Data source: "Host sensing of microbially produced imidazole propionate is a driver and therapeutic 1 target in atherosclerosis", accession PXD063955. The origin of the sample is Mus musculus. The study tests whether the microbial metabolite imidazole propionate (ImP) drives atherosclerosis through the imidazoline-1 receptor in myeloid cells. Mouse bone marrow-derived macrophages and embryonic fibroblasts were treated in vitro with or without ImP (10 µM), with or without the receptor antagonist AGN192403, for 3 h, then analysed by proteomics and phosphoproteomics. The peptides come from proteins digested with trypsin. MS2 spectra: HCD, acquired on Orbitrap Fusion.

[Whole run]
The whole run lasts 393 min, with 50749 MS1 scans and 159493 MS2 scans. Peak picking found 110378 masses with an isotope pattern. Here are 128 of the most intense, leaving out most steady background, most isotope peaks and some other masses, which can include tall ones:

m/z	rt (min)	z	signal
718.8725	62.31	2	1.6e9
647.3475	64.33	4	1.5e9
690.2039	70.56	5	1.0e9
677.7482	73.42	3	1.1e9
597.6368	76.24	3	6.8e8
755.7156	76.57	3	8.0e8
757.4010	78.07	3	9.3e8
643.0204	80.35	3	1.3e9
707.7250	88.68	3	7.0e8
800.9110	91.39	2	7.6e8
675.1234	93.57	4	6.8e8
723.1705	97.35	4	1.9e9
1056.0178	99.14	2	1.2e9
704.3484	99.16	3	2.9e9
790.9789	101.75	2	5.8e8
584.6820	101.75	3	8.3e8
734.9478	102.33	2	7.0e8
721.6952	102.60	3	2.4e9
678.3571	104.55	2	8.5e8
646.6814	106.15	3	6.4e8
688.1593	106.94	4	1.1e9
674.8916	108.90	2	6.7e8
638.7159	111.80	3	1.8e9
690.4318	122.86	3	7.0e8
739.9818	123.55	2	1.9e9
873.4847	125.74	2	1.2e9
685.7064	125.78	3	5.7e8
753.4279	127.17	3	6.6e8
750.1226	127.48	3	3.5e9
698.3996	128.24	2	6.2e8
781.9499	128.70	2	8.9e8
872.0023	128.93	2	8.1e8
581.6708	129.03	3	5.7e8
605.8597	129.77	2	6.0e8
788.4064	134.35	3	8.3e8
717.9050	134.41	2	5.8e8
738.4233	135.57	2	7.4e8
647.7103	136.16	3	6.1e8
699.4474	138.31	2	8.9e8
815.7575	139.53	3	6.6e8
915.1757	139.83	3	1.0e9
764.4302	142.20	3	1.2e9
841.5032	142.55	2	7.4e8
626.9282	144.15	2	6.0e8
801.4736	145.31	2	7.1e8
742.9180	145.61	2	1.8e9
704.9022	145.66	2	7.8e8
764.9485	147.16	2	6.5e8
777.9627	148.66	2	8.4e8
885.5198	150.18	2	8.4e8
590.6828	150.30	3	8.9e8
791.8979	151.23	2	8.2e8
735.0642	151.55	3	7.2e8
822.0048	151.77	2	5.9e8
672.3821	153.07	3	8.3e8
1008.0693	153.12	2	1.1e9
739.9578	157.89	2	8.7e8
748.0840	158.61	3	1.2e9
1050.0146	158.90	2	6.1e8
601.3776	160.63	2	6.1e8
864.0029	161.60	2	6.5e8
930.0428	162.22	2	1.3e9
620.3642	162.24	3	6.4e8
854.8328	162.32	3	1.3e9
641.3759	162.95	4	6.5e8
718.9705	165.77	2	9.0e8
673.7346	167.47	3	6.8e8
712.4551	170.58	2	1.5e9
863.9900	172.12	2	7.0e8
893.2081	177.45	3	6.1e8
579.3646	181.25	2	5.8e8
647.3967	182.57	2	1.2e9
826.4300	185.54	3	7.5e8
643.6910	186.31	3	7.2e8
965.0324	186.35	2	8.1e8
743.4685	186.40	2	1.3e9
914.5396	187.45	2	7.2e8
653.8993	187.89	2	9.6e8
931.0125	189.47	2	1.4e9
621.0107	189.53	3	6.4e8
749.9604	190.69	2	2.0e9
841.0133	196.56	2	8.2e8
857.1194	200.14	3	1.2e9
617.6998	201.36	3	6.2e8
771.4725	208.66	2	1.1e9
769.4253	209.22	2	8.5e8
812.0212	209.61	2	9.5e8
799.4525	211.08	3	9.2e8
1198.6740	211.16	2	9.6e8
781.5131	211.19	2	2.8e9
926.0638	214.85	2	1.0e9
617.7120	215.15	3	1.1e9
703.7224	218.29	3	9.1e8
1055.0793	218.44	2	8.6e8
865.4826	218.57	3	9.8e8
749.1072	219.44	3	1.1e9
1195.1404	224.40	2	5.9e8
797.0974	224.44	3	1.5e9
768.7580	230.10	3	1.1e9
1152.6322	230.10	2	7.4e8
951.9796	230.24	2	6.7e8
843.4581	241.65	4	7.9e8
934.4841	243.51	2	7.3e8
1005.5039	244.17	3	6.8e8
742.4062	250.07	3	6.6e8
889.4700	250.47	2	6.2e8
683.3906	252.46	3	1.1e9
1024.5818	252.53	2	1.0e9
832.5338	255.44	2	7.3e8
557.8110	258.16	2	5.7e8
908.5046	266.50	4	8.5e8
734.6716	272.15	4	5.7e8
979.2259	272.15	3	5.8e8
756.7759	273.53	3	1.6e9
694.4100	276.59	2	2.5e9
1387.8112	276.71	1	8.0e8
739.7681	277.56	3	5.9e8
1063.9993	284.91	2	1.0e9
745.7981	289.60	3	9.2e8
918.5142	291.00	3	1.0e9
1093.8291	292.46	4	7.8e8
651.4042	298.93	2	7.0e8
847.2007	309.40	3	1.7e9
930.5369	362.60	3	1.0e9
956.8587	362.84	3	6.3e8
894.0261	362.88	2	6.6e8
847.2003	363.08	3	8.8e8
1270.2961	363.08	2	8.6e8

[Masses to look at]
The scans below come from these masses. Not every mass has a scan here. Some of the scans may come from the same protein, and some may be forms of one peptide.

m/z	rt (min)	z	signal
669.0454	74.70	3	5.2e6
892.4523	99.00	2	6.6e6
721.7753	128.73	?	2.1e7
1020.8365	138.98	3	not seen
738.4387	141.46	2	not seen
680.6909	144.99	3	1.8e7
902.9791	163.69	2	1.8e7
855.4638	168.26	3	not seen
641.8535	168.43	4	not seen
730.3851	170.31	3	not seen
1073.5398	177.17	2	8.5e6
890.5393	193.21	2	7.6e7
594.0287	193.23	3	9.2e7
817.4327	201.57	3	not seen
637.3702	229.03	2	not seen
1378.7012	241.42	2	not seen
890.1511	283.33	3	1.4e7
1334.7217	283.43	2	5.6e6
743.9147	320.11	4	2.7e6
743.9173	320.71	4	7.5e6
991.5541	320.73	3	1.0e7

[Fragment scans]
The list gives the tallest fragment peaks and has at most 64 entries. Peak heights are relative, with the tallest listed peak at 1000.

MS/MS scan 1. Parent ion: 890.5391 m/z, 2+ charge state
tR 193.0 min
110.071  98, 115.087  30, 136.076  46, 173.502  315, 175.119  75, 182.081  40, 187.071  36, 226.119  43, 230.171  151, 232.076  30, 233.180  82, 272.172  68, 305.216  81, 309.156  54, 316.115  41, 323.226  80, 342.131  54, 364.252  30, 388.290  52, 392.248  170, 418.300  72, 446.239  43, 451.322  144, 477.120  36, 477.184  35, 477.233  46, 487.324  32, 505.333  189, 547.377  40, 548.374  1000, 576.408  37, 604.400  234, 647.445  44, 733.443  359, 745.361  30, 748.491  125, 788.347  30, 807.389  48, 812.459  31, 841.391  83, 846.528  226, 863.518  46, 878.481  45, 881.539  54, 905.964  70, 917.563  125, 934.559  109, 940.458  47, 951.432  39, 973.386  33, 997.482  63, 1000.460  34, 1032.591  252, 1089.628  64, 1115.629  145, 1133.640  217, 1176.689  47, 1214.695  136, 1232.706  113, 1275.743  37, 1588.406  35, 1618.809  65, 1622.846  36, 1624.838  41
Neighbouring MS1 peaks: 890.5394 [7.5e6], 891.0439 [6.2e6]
Candidates, best first: {"(+304.21)-SLVEIADTVPK(+304.21)": "99%"}
Explained peaks:
548.374 → y2
733.443 → b4
1032.591 → b7
604.400 → b3
846.528 → b5
1133.640 → b8
505.333 → b2
392.248 → b1
1115.629 → b8-H2O
451.322 → y1
1214.695 → b9-H2O
917.563 → b6
748.491 → y4
1232.706 → b9
934.559 → y6
305.216 → intact tag
881.539 → precursor-H2O(2+)
1176.689 → y8
863.518 → y5
647.445 → y3
1275.743 → y9
576.408 → a3
187.071 → internal AD
487.324 → b2-H2O
364.252 → a1

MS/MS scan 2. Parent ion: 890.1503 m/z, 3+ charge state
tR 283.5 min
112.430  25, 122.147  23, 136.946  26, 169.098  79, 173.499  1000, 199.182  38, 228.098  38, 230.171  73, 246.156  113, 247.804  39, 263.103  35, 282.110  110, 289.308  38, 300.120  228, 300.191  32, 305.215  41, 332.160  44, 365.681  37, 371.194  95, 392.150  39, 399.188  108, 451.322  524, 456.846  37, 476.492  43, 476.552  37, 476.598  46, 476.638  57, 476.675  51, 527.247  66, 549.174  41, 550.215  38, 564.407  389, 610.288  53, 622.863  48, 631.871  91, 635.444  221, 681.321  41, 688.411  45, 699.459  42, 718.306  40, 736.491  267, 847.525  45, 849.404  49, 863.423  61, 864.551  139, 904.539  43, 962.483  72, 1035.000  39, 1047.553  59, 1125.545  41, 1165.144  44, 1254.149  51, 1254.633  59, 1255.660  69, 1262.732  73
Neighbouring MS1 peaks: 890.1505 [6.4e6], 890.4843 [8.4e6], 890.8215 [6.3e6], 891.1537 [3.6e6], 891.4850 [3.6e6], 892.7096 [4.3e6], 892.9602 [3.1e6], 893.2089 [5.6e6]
Candidates, best first: {"LLSSAFDEVYPALPSDVQTAIK(+304.21)": "90%"}
Explained peaks:
451.322 → y1
564.407 → y2
736.491 → y4
300.120 → internal PSD
635.444 → y3
864.551 → y5
282.110 → internal PSD-H2O
399.188 → internal PSDV
631.871 → y9(2+)
1262.732 → y9
962.483 → b9
527.247 → internal PSDVQ
863.423 → b8
622.863 → y9-H2O(2+)
847.525 → y5-NH3
688.411 → y10(2+)
332.160 → internal YPA
1125.545 → b10
305.215 → intact tag
392.150 → internal FDE
199.182 → a2

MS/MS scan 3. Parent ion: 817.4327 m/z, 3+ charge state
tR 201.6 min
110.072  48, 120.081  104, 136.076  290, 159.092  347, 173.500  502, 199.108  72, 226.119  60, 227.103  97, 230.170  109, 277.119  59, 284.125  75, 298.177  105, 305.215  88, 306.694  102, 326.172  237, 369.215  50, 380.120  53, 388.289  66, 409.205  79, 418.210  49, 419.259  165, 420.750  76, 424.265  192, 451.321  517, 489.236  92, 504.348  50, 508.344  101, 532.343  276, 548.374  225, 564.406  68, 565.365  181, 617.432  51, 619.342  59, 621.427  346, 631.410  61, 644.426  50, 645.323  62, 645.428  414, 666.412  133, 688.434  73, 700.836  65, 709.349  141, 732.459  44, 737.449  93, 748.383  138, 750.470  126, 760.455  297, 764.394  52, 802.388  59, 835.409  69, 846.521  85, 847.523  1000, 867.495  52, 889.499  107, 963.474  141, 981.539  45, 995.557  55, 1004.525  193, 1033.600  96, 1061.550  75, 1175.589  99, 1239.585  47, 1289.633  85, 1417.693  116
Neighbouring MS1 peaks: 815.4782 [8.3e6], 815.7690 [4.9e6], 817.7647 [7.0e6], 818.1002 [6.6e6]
Candidates, best first: {"(+304.21)-NLIDEDGNNQWPEGLK(+304.21)": "99%"}
Explained peaks:
847.523 → y5
451.321 → y1
645.428 → b3
159.092 → imm W
621.427 → y3
760.455 → b4
532.343 → b2
1004.525 → b6
424.265 → y5(2+)
419.259 → b1
750.470 → y4
1417.693 → b10
889.499 → b5
1175.589 → b8
227.103 → internal PE
1033.600 → y6
305.215 → intact tag
1289.633 → b9
284.125 → internal PEG
1061.550 → b7
199.108 → internal PE-CO
564.406 → y2
617.432 → a3
504.348 → a2
732.459 → y4-H2O

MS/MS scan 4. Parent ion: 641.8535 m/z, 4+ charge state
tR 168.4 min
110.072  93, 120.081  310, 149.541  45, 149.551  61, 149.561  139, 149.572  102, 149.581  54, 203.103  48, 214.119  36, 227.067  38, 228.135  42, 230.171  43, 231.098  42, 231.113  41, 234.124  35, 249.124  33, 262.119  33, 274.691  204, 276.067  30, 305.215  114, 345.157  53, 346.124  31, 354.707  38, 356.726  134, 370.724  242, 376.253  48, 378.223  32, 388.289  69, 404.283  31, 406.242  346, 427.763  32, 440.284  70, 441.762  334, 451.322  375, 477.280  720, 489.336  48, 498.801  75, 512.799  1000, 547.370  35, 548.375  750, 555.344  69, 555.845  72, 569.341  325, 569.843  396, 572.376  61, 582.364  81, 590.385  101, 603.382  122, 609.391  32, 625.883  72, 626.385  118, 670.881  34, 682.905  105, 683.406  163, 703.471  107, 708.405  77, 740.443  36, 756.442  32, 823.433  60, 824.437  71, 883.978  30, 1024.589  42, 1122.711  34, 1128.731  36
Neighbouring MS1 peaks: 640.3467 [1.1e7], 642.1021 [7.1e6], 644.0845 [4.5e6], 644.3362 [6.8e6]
Candidates, best first: {"(+304.21)-VQAHAAAALINFTEDC(+57.02)PK(+304.21)": "99%"}
Explained peaks:
512.799 → b8(2+)
548.375 → y2
477.280 → b7(2+)
569.843 → b9(2+) M+1
451.322 → y1
406.242 → b5(2+)
441.762 → b6(2+)
569.341 → b9(2+)
120.081 → imm F
370.724 → b4(2+)
274.691 → y2(2+)
683.406 → b11(2+) M+1
603.382 → b3
305.215 → intact tag
682.905 → b11(2+)
110.072 → imm H
708.405 → y3
625.883 → b10(2+)
823.433 → y4
203.103 → internal TE-CO
231.098 → internal TE
1024.589 → b8
228.135 → internal IN
231.113 → internal FT-H2O
354.707 → y3(2+)
740.443 → b4
214.119 → internal AAA
234.124 → internal NF-CO
249.124 → internal FT
262.119 → internal NF
756.442 → b12(2+)
404.283 → b1
346.124 → internal TED
276.067 → internal DC(+57.02)

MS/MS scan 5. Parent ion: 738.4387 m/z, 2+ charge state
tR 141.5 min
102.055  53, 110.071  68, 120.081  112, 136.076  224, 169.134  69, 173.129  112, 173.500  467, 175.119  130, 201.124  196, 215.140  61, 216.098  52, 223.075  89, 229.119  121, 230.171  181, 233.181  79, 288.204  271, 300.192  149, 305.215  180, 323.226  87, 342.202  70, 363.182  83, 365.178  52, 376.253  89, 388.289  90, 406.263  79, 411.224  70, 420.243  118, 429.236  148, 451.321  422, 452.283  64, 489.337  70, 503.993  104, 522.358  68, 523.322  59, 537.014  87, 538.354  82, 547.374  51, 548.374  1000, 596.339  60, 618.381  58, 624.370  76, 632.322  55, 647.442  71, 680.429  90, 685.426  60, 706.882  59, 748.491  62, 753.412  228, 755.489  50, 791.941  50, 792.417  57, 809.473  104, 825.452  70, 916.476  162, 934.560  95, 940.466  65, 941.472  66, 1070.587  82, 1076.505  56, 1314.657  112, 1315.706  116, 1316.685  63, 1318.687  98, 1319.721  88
Against scan 1, this peptide measures about 304.20 Da lighter. The peaks in common include that scan's y1, y2, y3, y4 and y6. Shifted by that mass: that scan's b3 to 300.192, b4 to 429.236.
Candidates, best first: {"SLVEIADTVPK(+304.21)": "99%"}
Explained peaks:
548.374 → y2
451.321 → y1
201.124 → b2
305.215 → intact tag
300.192 → b3
429.236 → b4
173.129 → a2
934.560 → y6
647.442 → y3
411.224 → b4-H2O
342.202 → internal LVE
748.491 → y4
102.055 → imm E

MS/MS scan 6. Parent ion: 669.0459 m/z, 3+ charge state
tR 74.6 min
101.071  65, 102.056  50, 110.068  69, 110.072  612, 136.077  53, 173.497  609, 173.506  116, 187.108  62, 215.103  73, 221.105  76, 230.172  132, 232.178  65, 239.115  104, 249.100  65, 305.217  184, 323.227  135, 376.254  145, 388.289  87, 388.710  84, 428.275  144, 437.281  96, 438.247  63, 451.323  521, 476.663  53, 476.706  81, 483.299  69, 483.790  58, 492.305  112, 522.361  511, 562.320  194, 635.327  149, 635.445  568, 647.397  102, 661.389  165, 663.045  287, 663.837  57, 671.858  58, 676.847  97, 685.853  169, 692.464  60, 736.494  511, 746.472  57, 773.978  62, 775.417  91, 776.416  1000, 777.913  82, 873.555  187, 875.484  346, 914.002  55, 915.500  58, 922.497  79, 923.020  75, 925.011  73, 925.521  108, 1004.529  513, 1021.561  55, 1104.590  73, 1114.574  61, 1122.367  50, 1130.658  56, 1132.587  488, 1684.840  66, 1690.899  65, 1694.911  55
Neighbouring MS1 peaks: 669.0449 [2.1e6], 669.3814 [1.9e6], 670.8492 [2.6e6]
Candidates, best first: {"(+304.21)-AGEVDVEQHTLAK(+304.21)": "99%"}
Explained peaks:
776.416 → b5
110.072 → imm H
635.445 → y3
451.323 → y1
1004.529 → b7
522.361 → y2
736.494 → y4
1132.587 → b8
875.484 → b6
663.045 → precursor-H2O(3+)
562.320 → b3
873.555 → y5
305.217 → intact tag
685.853 → b10(2+)
661.389 → b4
635.327 → b9(2+)
376.254 → b1
428.275 → y5-H2O(2+)
492.305 → y6-H2O(2+)
239.115 → internal HT
676.847 → b10-H2O(2+)
437.281 → y5(2+)
777.913 → b12(2+)
221.105 → internal HT-H2O
1104.590 → a8
215.103 → internal VD
101.071 → imm Q
187.108 → internal VD-CO
1114.574 → b8-H2O
1130.658 → y7
102.056 → imm E

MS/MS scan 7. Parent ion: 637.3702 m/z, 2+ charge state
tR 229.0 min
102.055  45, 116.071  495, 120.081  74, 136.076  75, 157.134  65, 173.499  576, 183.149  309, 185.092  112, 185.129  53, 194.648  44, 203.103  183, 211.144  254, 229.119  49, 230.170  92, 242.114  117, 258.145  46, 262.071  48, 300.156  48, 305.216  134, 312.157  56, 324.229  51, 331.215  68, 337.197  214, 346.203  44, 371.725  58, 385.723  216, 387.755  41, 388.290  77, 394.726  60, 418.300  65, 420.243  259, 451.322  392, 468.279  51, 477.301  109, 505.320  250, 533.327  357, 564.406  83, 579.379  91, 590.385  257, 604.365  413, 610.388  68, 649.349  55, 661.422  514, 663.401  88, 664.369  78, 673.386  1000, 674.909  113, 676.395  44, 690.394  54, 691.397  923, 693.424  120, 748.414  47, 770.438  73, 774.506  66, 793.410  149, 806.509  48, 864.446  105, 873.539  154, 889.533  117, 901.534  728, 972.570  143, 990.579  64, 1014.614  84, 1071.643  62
Candidates, best first: {"(+304.21)-DLASPLLGSP": "99%"}
Explained peaks:
673.386 → b4-H2O
691.397 → b4
901.534 → b6
116.071 → y1
604.365 → b3
533.327 → b2
183.149 → internal PL-CO
420.243 → b1
211.144 → internal PL
203.103 → y2
873.539 → a6
305.216 → intact tag
242.114 → y3-H2O
185.092 → y2-H2O
663.401 → a4
1014.614 → b7
770.438 → b5-H2O
157.134 → internal LA-CO
1071.643 → b8
185.129 → internal LA
324.229 → internal PLL
468.279 → y5-H2O
258.145 → internal LGS

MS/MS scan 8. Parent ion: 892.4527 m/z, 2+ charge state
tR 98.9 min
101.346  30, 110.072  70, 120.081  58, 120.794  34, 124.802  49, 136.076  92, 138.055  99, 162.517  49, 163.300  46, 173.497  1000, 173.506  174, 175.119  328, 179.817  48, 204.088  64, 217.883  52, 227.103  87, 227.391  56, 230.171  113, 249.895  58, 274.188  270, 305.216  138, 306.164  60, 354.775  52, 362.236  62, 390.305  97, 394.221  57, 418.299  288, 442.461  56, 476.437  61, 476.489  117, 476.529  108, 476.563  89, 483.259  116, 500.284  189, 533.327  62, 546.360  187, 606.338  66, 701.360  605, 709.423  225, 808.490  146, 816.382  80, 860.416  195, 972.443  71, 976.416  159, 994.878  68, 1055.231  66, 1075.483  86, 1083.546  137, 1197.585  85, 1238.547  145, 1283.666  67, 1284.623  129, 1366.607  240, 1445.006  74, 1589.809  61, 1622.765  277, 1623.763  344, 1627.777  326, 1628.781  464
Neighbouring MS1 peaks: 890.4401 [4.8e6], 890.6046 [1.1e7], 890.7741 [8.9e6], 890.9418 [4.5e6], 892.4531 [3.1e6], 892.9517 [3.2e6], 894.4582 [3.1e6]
Candidates, best first: {"(+304.21)-LQYVC(+57.02)DNSPEVR": "99%"}
Explained peaks:
701.360 → y6
175.119 → y1
418.299 → b1
274.188 → y2
1366.607 → y11
709.423 → b3
500.284 → y4
546.360 → b2
976.416 → y8
808.490 → b4
1238.547 → y10
305.216 → intact tag
1083.546 → b6
1284.623 → b8
483.259 → y4-NH3
390.305 → a1
136.076 → imm Y
227.103 → internal PE
1075.483 → y9
1197.585 → b7
816.382 → y7

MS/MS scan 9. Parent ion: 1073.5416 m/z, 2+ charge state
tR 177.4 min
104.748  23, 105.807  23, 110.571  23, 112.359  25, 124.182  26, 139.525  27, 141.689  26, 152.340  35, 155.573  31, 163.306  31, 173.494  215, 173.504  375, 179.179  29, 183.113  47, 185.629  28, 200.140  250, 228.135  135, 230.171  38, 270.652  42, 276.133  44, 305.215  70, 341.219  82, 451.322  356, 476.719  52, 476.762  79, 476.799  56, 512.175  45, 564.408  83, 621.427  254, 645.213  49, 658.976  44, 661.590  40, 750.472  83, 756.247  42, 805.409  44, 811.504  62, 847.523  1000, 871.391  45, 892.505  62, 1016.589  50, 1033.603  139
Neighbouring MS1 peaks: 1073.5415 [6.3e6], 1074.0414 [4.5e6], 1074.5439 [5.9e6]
Against scan 3, this peptide measures about 304.21 Da lighter. The peaks in common include scan 3's y1, y2, y3, y4, y5 and y6. Shifted by that mass: that scan's b2 to 228.135, b3 to 341.219, b8 to 871.391.
Candidates, best first: {"NLIDEDGNNQWPEGLK(+304.21)": "99%"}
Explained peaks:
847.523 → y5
451.322 → y1
621.427 → y3
200.140 → a2
1033.603 → y6
228.135 → b2
564.408 → y2
750.472 → y4
341.219 → b3
305.215 → intact tag
871.391 → b8

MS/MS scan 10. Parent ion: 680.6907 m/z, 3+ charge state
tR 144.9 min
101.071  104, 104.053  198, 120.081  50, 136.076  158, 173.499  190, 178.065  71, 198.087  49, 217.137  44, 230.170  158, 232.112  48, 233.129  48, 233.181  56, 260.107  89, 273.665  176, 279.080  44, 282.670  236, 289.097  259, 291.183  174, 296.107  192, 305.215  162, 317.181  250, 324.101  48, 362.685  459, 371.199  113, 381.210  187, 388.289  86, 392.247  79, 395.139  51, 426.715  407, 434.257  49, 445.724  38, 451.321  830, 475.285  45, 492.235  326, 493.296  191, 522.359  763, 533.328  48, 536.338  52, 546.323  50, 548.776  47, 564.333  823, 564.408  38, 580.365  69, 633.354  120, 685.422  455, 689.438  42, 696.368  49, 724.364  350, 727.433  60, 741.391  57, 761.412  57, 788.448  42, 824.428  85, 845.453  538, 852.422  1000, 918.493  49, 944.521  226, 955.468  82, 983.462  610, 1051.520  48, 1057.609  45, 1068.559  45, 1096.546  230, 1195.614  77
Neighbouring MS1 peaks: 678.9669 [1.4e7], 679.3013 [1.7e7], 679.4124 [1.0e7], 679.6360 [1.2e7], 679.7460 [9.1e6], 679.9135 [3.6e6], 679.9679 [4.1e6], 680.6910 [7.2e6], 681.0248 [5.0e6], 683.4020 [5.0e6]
Candidates, best first: {"(+304.21)-STAC(+57.02)QMLVC(+57.02)YAK(+304.21)": "99%"}
Explained peaks:
852.422 → b5
451.321 → y1
564.333 → b3
522.359 → y2
983.462 → b6
845.453 → y4
685.422 → y3
724.364 → b4
289.097 → internal C(+57.02)Q
1096.546 → b7
944.521 → y5
104.053 → imm M
296.107 → internal C(+57.02)Y-CO
493.296 → b2
305.215 → intact tag
136.076 → imm Y
101.071 → imm Q
260.107 → internal QM
824.428 → a5
955.468 → a6
392.247 → b1
1195.614 → b8
536.338 → a3
395.139 → internal C(+57.02)YA
546.323 → b3-H2O
696.368 → a4
232.112 → internal QM-CO
324.101 → internal C(+57.02)Y
1068.559 → a7
1057.609 → y6
475.285 → b2-H2O

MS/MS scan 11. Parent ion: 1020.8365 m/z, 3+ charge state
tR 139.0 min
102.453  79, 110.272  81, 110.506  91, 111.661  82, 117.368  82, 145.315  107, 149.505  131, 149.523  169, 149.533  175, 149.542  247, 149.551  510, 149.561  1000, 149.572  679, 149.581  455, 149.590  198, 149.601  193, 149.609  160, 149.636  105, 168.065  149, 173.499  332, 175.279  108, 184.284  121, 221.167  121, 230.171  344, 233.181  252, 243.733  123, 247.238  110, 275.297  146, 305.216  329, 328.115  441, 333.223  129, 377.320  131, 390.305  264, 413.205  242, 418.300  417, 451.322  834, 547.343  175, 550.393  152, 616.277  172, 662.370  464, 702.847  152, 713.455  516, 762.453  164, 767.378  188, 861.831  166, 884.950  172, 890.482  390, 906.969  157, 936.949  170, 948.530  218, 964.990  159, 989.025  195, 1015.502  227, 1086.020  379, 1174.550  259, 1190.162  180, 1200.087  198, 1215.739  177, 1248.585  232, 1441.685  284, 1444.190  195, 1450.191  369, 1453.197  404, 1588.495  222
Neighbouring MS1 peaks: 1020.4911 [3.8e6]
Candidates, best first: {"(+304.21)-IEDIDNEDRENPQLC(+57.02)SDYVK(+304.21)": "99%"}
Explained peaks:
451.322 → y1
713.455 → y3
662.370 → b3
418.300 → b1
890.482 → b5
1086.020 → y15(2+)
305.216 → intact tag
390.305 → a1
1174.550 → b17(2+)
1248.585 → b8
1200.087 → y17(2+)
767.378 → b10(2+)
547.343 → b2
936.949 → b13(2+)
906.969 → y12(2+)
550.393 → y2
702.847 → b9(2+)

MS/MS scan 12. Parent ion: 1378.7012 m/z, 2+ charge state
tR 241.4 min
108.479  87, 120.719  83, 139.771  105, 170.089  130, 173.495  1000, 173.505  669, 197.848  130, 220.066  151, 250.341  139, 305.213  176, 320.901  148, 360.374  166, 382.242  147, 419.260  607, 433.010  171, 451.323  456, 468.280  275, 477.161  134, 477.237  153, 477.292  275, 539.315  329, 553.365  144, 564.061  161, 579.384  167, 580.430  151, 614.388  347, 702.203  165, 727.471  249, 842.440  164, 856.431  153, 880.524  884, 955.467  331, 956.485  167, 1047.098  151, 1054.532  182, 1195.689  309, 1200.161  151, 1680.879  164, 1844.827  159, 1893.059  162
Candidates, best first: {"(+304.21)-YAAC(+57.02)NAVGQMATDFAPGFQK(+304.21) as its M+1 isotope": "90%"}
Explained peaks:
880.524 → y5
451.323 → y1
955.467 → b6
539.315 → b2
468.280 → b1
1054.532 → b7
305.213 → intact tag
579.384 → y2
842.440 → y13-H2O(2+)

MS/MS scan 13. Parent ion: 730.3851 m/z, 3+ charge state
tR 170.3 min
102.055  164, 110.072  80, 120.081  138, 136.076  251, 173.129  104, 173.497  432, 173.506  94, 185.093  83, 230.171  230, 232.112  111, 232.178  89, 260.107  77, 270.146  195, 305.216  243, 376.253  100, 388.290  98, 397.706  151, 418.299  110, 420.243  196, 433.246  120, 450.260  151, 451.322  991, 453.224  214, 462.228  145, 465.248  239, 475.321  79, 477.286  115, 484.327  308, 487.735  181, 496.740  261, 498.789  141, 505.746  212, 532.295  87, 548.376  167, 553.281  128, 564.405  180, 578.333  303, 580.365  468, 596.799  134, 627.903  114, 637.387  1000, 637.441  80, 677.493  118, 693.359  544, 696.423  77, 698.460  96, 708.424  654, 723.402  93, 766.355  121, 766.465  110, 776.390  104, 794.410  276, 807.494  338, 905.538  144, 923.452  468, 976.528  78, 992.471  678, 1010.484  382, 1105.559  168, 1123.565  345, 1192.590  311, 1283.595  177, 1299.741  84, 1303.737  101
Candidates, best first: {"(+304.21)-C(+57.02)IDTESLC(+57.02)VVAGEK(+304.21)": "99%"}
Explained peaks:
637.387 → y3
451.322 → y1
992.471 → b6-H2O
708.424 → y4
693.359 → b3
580.365 → y2
923.452 → b5
1010.484 → b6
1123.565 → b7
807.494 → y5
578.333 → b2
794.410 → b4
305.216 → intact tag
465.248 → b1
1283.595 → b8
1105.559 → b7-H2O
102.055 → imm E
232.112 → internal C(+57.02)V-CO
776.390 → b4-H2O
260.107 → internal C(+57.02)V

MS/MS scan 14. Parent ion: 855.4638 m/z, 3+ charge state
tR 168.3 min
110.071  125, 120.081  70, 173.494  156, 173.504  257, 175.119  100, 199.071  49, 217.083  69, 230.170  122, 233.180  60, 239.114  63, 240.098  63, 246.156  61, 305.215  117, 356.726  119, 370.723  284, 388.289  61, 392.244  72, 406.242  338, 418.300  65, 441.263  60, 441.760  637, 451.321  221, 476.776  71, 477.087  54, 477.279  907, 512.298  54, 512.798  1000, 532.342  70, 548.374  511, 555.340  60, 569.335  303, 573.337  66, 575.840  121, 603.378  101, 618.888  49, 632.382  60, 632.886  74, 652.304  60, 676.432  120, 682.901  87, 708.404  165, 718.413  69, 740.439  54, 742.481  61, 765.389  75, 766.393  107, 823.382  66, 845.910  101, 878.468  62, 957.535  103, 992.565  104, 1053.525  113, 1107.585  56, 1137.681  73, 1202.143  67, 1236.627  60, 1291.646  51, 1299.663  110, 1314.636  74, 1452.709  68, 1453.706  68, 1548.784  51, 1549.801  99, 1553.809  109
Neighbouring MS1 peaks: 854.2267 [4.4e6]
The same neutral mass as scan 4, in a different charge state and at about the same time. The peaks in common include scan 4's b6(2+), b7(2+), b8(2+), b9(2+), b11(2+), y1, y2 and y3.
Candidates, best first: {"(+304.21)-VQAHAAAALINFTEDC(+57.02)PK(+304.21)": "99%"}
Explained peaks:
512.798 → b8(2+)
477.279 → b7(2+)
441.760 → b6(2+)
548.374 → y2
406.242 → b5(2+)
569.335 → b9(2+)
370.723 → b4(2+)
451.321 → y1
708.404 → y3
110.071 → imm H
305.215 → intact tag
1053.525 → y6
603.378 → b3
682.901 → b11(2+)
1314.636 → y8
1137.681 → b9
532.342 → b2
120.081 → imm F
740.439 → b4

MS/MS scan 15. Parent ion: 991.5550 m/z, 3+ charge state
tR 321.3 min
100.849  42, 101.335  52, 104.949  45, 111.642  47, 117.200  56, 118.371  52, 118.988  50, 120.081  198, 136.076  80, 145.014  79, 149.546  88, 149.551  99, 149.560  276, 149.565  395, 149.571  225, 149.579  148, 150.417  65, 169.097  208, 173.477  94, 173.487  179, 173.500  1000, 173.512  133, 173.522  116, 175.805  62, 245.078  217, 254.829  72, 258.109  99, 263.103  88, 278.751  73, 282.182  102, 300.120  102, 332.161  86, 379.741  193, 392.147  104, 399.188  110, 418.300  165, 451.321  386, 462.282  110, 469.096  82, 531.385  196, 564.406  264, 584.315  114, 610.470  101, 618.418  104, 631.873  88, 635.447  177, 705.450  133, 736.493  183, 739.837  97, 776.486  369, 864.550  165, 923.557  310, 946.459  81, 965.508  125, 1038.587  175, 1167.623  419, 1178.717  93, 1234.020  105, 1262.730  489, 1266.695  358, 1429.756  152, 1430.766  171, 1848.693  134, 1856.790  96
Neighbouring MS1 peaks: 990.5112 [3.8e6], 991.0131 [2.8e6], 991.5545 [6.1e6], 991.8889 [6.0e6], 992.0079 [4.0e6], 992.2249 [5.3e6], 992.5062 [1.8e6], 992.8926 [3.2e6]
Relative to scan 2, the neutral mass is about 304.21 Da heavier. Shared peaks include that scan's y1, y2, y3, y4, y5, y9 and y9(2+). Shifted by that mass: scan 2's b8 to 1167.623, b9 to 1266.695, b10 to 1429.756.
Candidates, best first: {"(+304.21)-LLSSAFDEVYPALPSDVQTAIK(+304.21)": "99%"}
Explained peaks:
1262.730 → y9
1167.623 → b8
451.321 → y1
776.486 → b5
1266.695 → b9
923.557 → b6
564.406 → y2
245.078 → internal DE
169.097 → internal PA
120.081 → imm F
531.385 → b2
736.493 → y4
635.447 → y3
1038.587 → b7
1430.766 → b10 M+1
864.550 → y5
418.300 → b1
1429.756 → b10
705.450 → b4
399.188 → internal PSDV
392.147 → internal FDE
618.418 → b3
300.120 → internal PSD
282.182 → internal PAL
263.103 → internal FD
631.873 → y9(2+)
332.161 → internal YPA
136.076 → imm Y

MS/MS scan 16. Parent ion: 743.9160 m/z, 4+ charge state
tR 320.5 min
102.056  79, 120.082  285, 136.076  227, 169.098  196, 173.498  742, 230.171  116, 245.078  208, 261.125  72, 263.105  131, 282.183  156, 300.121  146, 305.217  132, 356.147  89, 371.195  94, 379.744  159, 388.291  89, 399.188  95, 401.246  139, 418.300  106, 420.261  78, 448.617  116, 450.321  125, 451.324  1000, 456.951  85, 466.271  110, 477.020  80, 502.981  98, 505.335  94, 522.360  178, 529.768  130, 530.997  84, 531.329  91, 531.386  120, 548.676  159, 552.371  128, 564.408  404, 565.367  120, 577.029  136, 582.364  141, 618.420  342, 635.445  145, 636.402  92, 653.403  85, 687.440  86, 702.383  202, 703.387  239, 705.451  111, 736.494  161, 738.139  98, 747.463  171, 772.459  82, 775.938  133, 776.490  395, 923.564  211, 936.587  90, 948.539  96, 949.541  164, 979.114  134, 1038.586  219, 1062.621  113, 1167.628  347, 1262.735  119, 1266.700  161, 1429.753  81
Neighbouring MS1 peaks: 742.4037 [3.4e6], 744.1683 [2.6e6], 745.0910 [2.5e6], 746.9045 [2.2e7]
The same neutral mass as scan 15, in a different charge state. Shared peaks include that scan's b8, b9, b10, y1, y2, y3, y4 and y9.
Candidates, best first: {"(+304.21)-LLSSAFDEVYPALPSDVQTAIK(+304.21)": "99%"}
Explained peaks:
451.324 → y1
564.408 → y2
776.490 → b5
1167.628 → b8
618.420 → b3
120.082 → imm F
136.076 → imm Y
1038.586 → b7
923.564 → b6
245.078 → internal DE
169.098 → internal PA
736.494 → y4
1266.700 → b9
282.183 → internal PAL
300.121 → internal PSD
635.445 → y3
305.217 → intact tag
263.105 → internal FD
531.386 → b2
1262.735 → y9
705.451 → b4
466.271 → internal PALPS
418.300 → b1
399.188 → internal PSDV
687.440 → b4-H2O
772.459 → y12(2+)
1429.753 → b10
102.056 → imm E
261.125 → internal YP

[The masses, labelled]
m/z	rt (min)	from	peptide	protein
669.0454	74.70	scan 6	(+304.21)-AGEVDVEQHTLAK(+304.21)	Ccnb2
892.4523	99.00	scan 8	(+304.21)-LQYVC(+57.02)DNSPEVR	Ipo5
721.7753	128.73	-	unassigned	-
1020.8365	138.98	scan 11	(+304.21)-IEDIDNEDRENPQLC(+57.02)SDYVK(+304.21)	Ccnb2
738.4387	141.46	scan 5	SLVEIADTVPK(+304.21)	Ipo5 (or a close relative)
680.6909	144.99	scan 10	(+304.21)-STAC(+57.02)QMLVC(+57.02)YAK(+304.21)	Ipo5
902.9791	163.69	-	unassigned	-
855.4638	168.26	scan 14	(+304.21)-VQAHAAAALINFTEDC(+57.02)PK(+304.21)	Ipo5
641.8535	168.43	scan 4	(+304.21)-VQAHAAAALINFTEDC(+57.02)PK(+304.21)	Ipo5
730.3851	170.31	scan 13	(+304.21)-C(+57.02)IDTESLC(+57.02)VVAGEK(+304.21)	Exosc9
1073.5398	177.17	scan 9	NLIDEDGNNQWPEGLK(+304.21)	Ipo5
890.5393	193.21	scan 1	(+304.21)-SLVEIADTVPK(+304.21)	Ipo5 (or a close relative)
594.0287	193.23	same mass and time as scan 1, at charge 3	(+304.21)-SLVEIADTVPK(+304.21)	Ipo5 (or a close relative)
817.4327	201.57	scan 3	(+304.21)-NLIDEDGNNQWPEGLK(+304.21)	Ipo5
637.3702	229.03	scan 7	(+304.21)-DLASPLLGSP	Ccnb2
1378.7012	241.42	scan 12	(+304.21)-YAAC(+57.02)NAVGQMATDFAPGFQK(+304.21) as its M+1 isotope	Ipo5
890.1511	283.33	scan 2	LLSSAFDEVYPALPSDVQTAIK(+304.21)	Ipo5
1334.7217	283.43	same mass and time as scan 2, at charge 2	LLSSAFDEVYPALPSDVQTAIK(+304.21)	Ipo5
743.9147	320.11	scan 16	(+304.21)-LLSSAFDEVYPALPSDVQTAIK(+304.21)	Ipo5
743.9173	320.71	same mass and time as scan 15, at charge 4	(+304.21)-LLSSAFDEVYPALPSDVQTAIK(+304.21)	Ipo5
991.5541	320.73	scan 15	(+304.21)-LLSSAFDEVYPALPSDVQTAIK(+304.21)	Ipo5

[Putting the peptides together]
- Scans 1, 2, 3, 4, 5, 8, 9, 10, 12, 14, 15 and 16: 7 peptides of Importin-5 (Ipo5, Q8BKC5). These scans cover residues 69-90, 119-134, 239-249, 417-436, 458-475, 679-690 and 911-922 of its 1097 residues. 1 of the peptides could also come from a close relative.
- Scans 6, 7 and 11: 3 peptides of G2/mitotic-specific cyclin-B2 (Ccnb2, P30276). These scans cover residues 117-136, 276-288 and 389-398 of its 398 residues.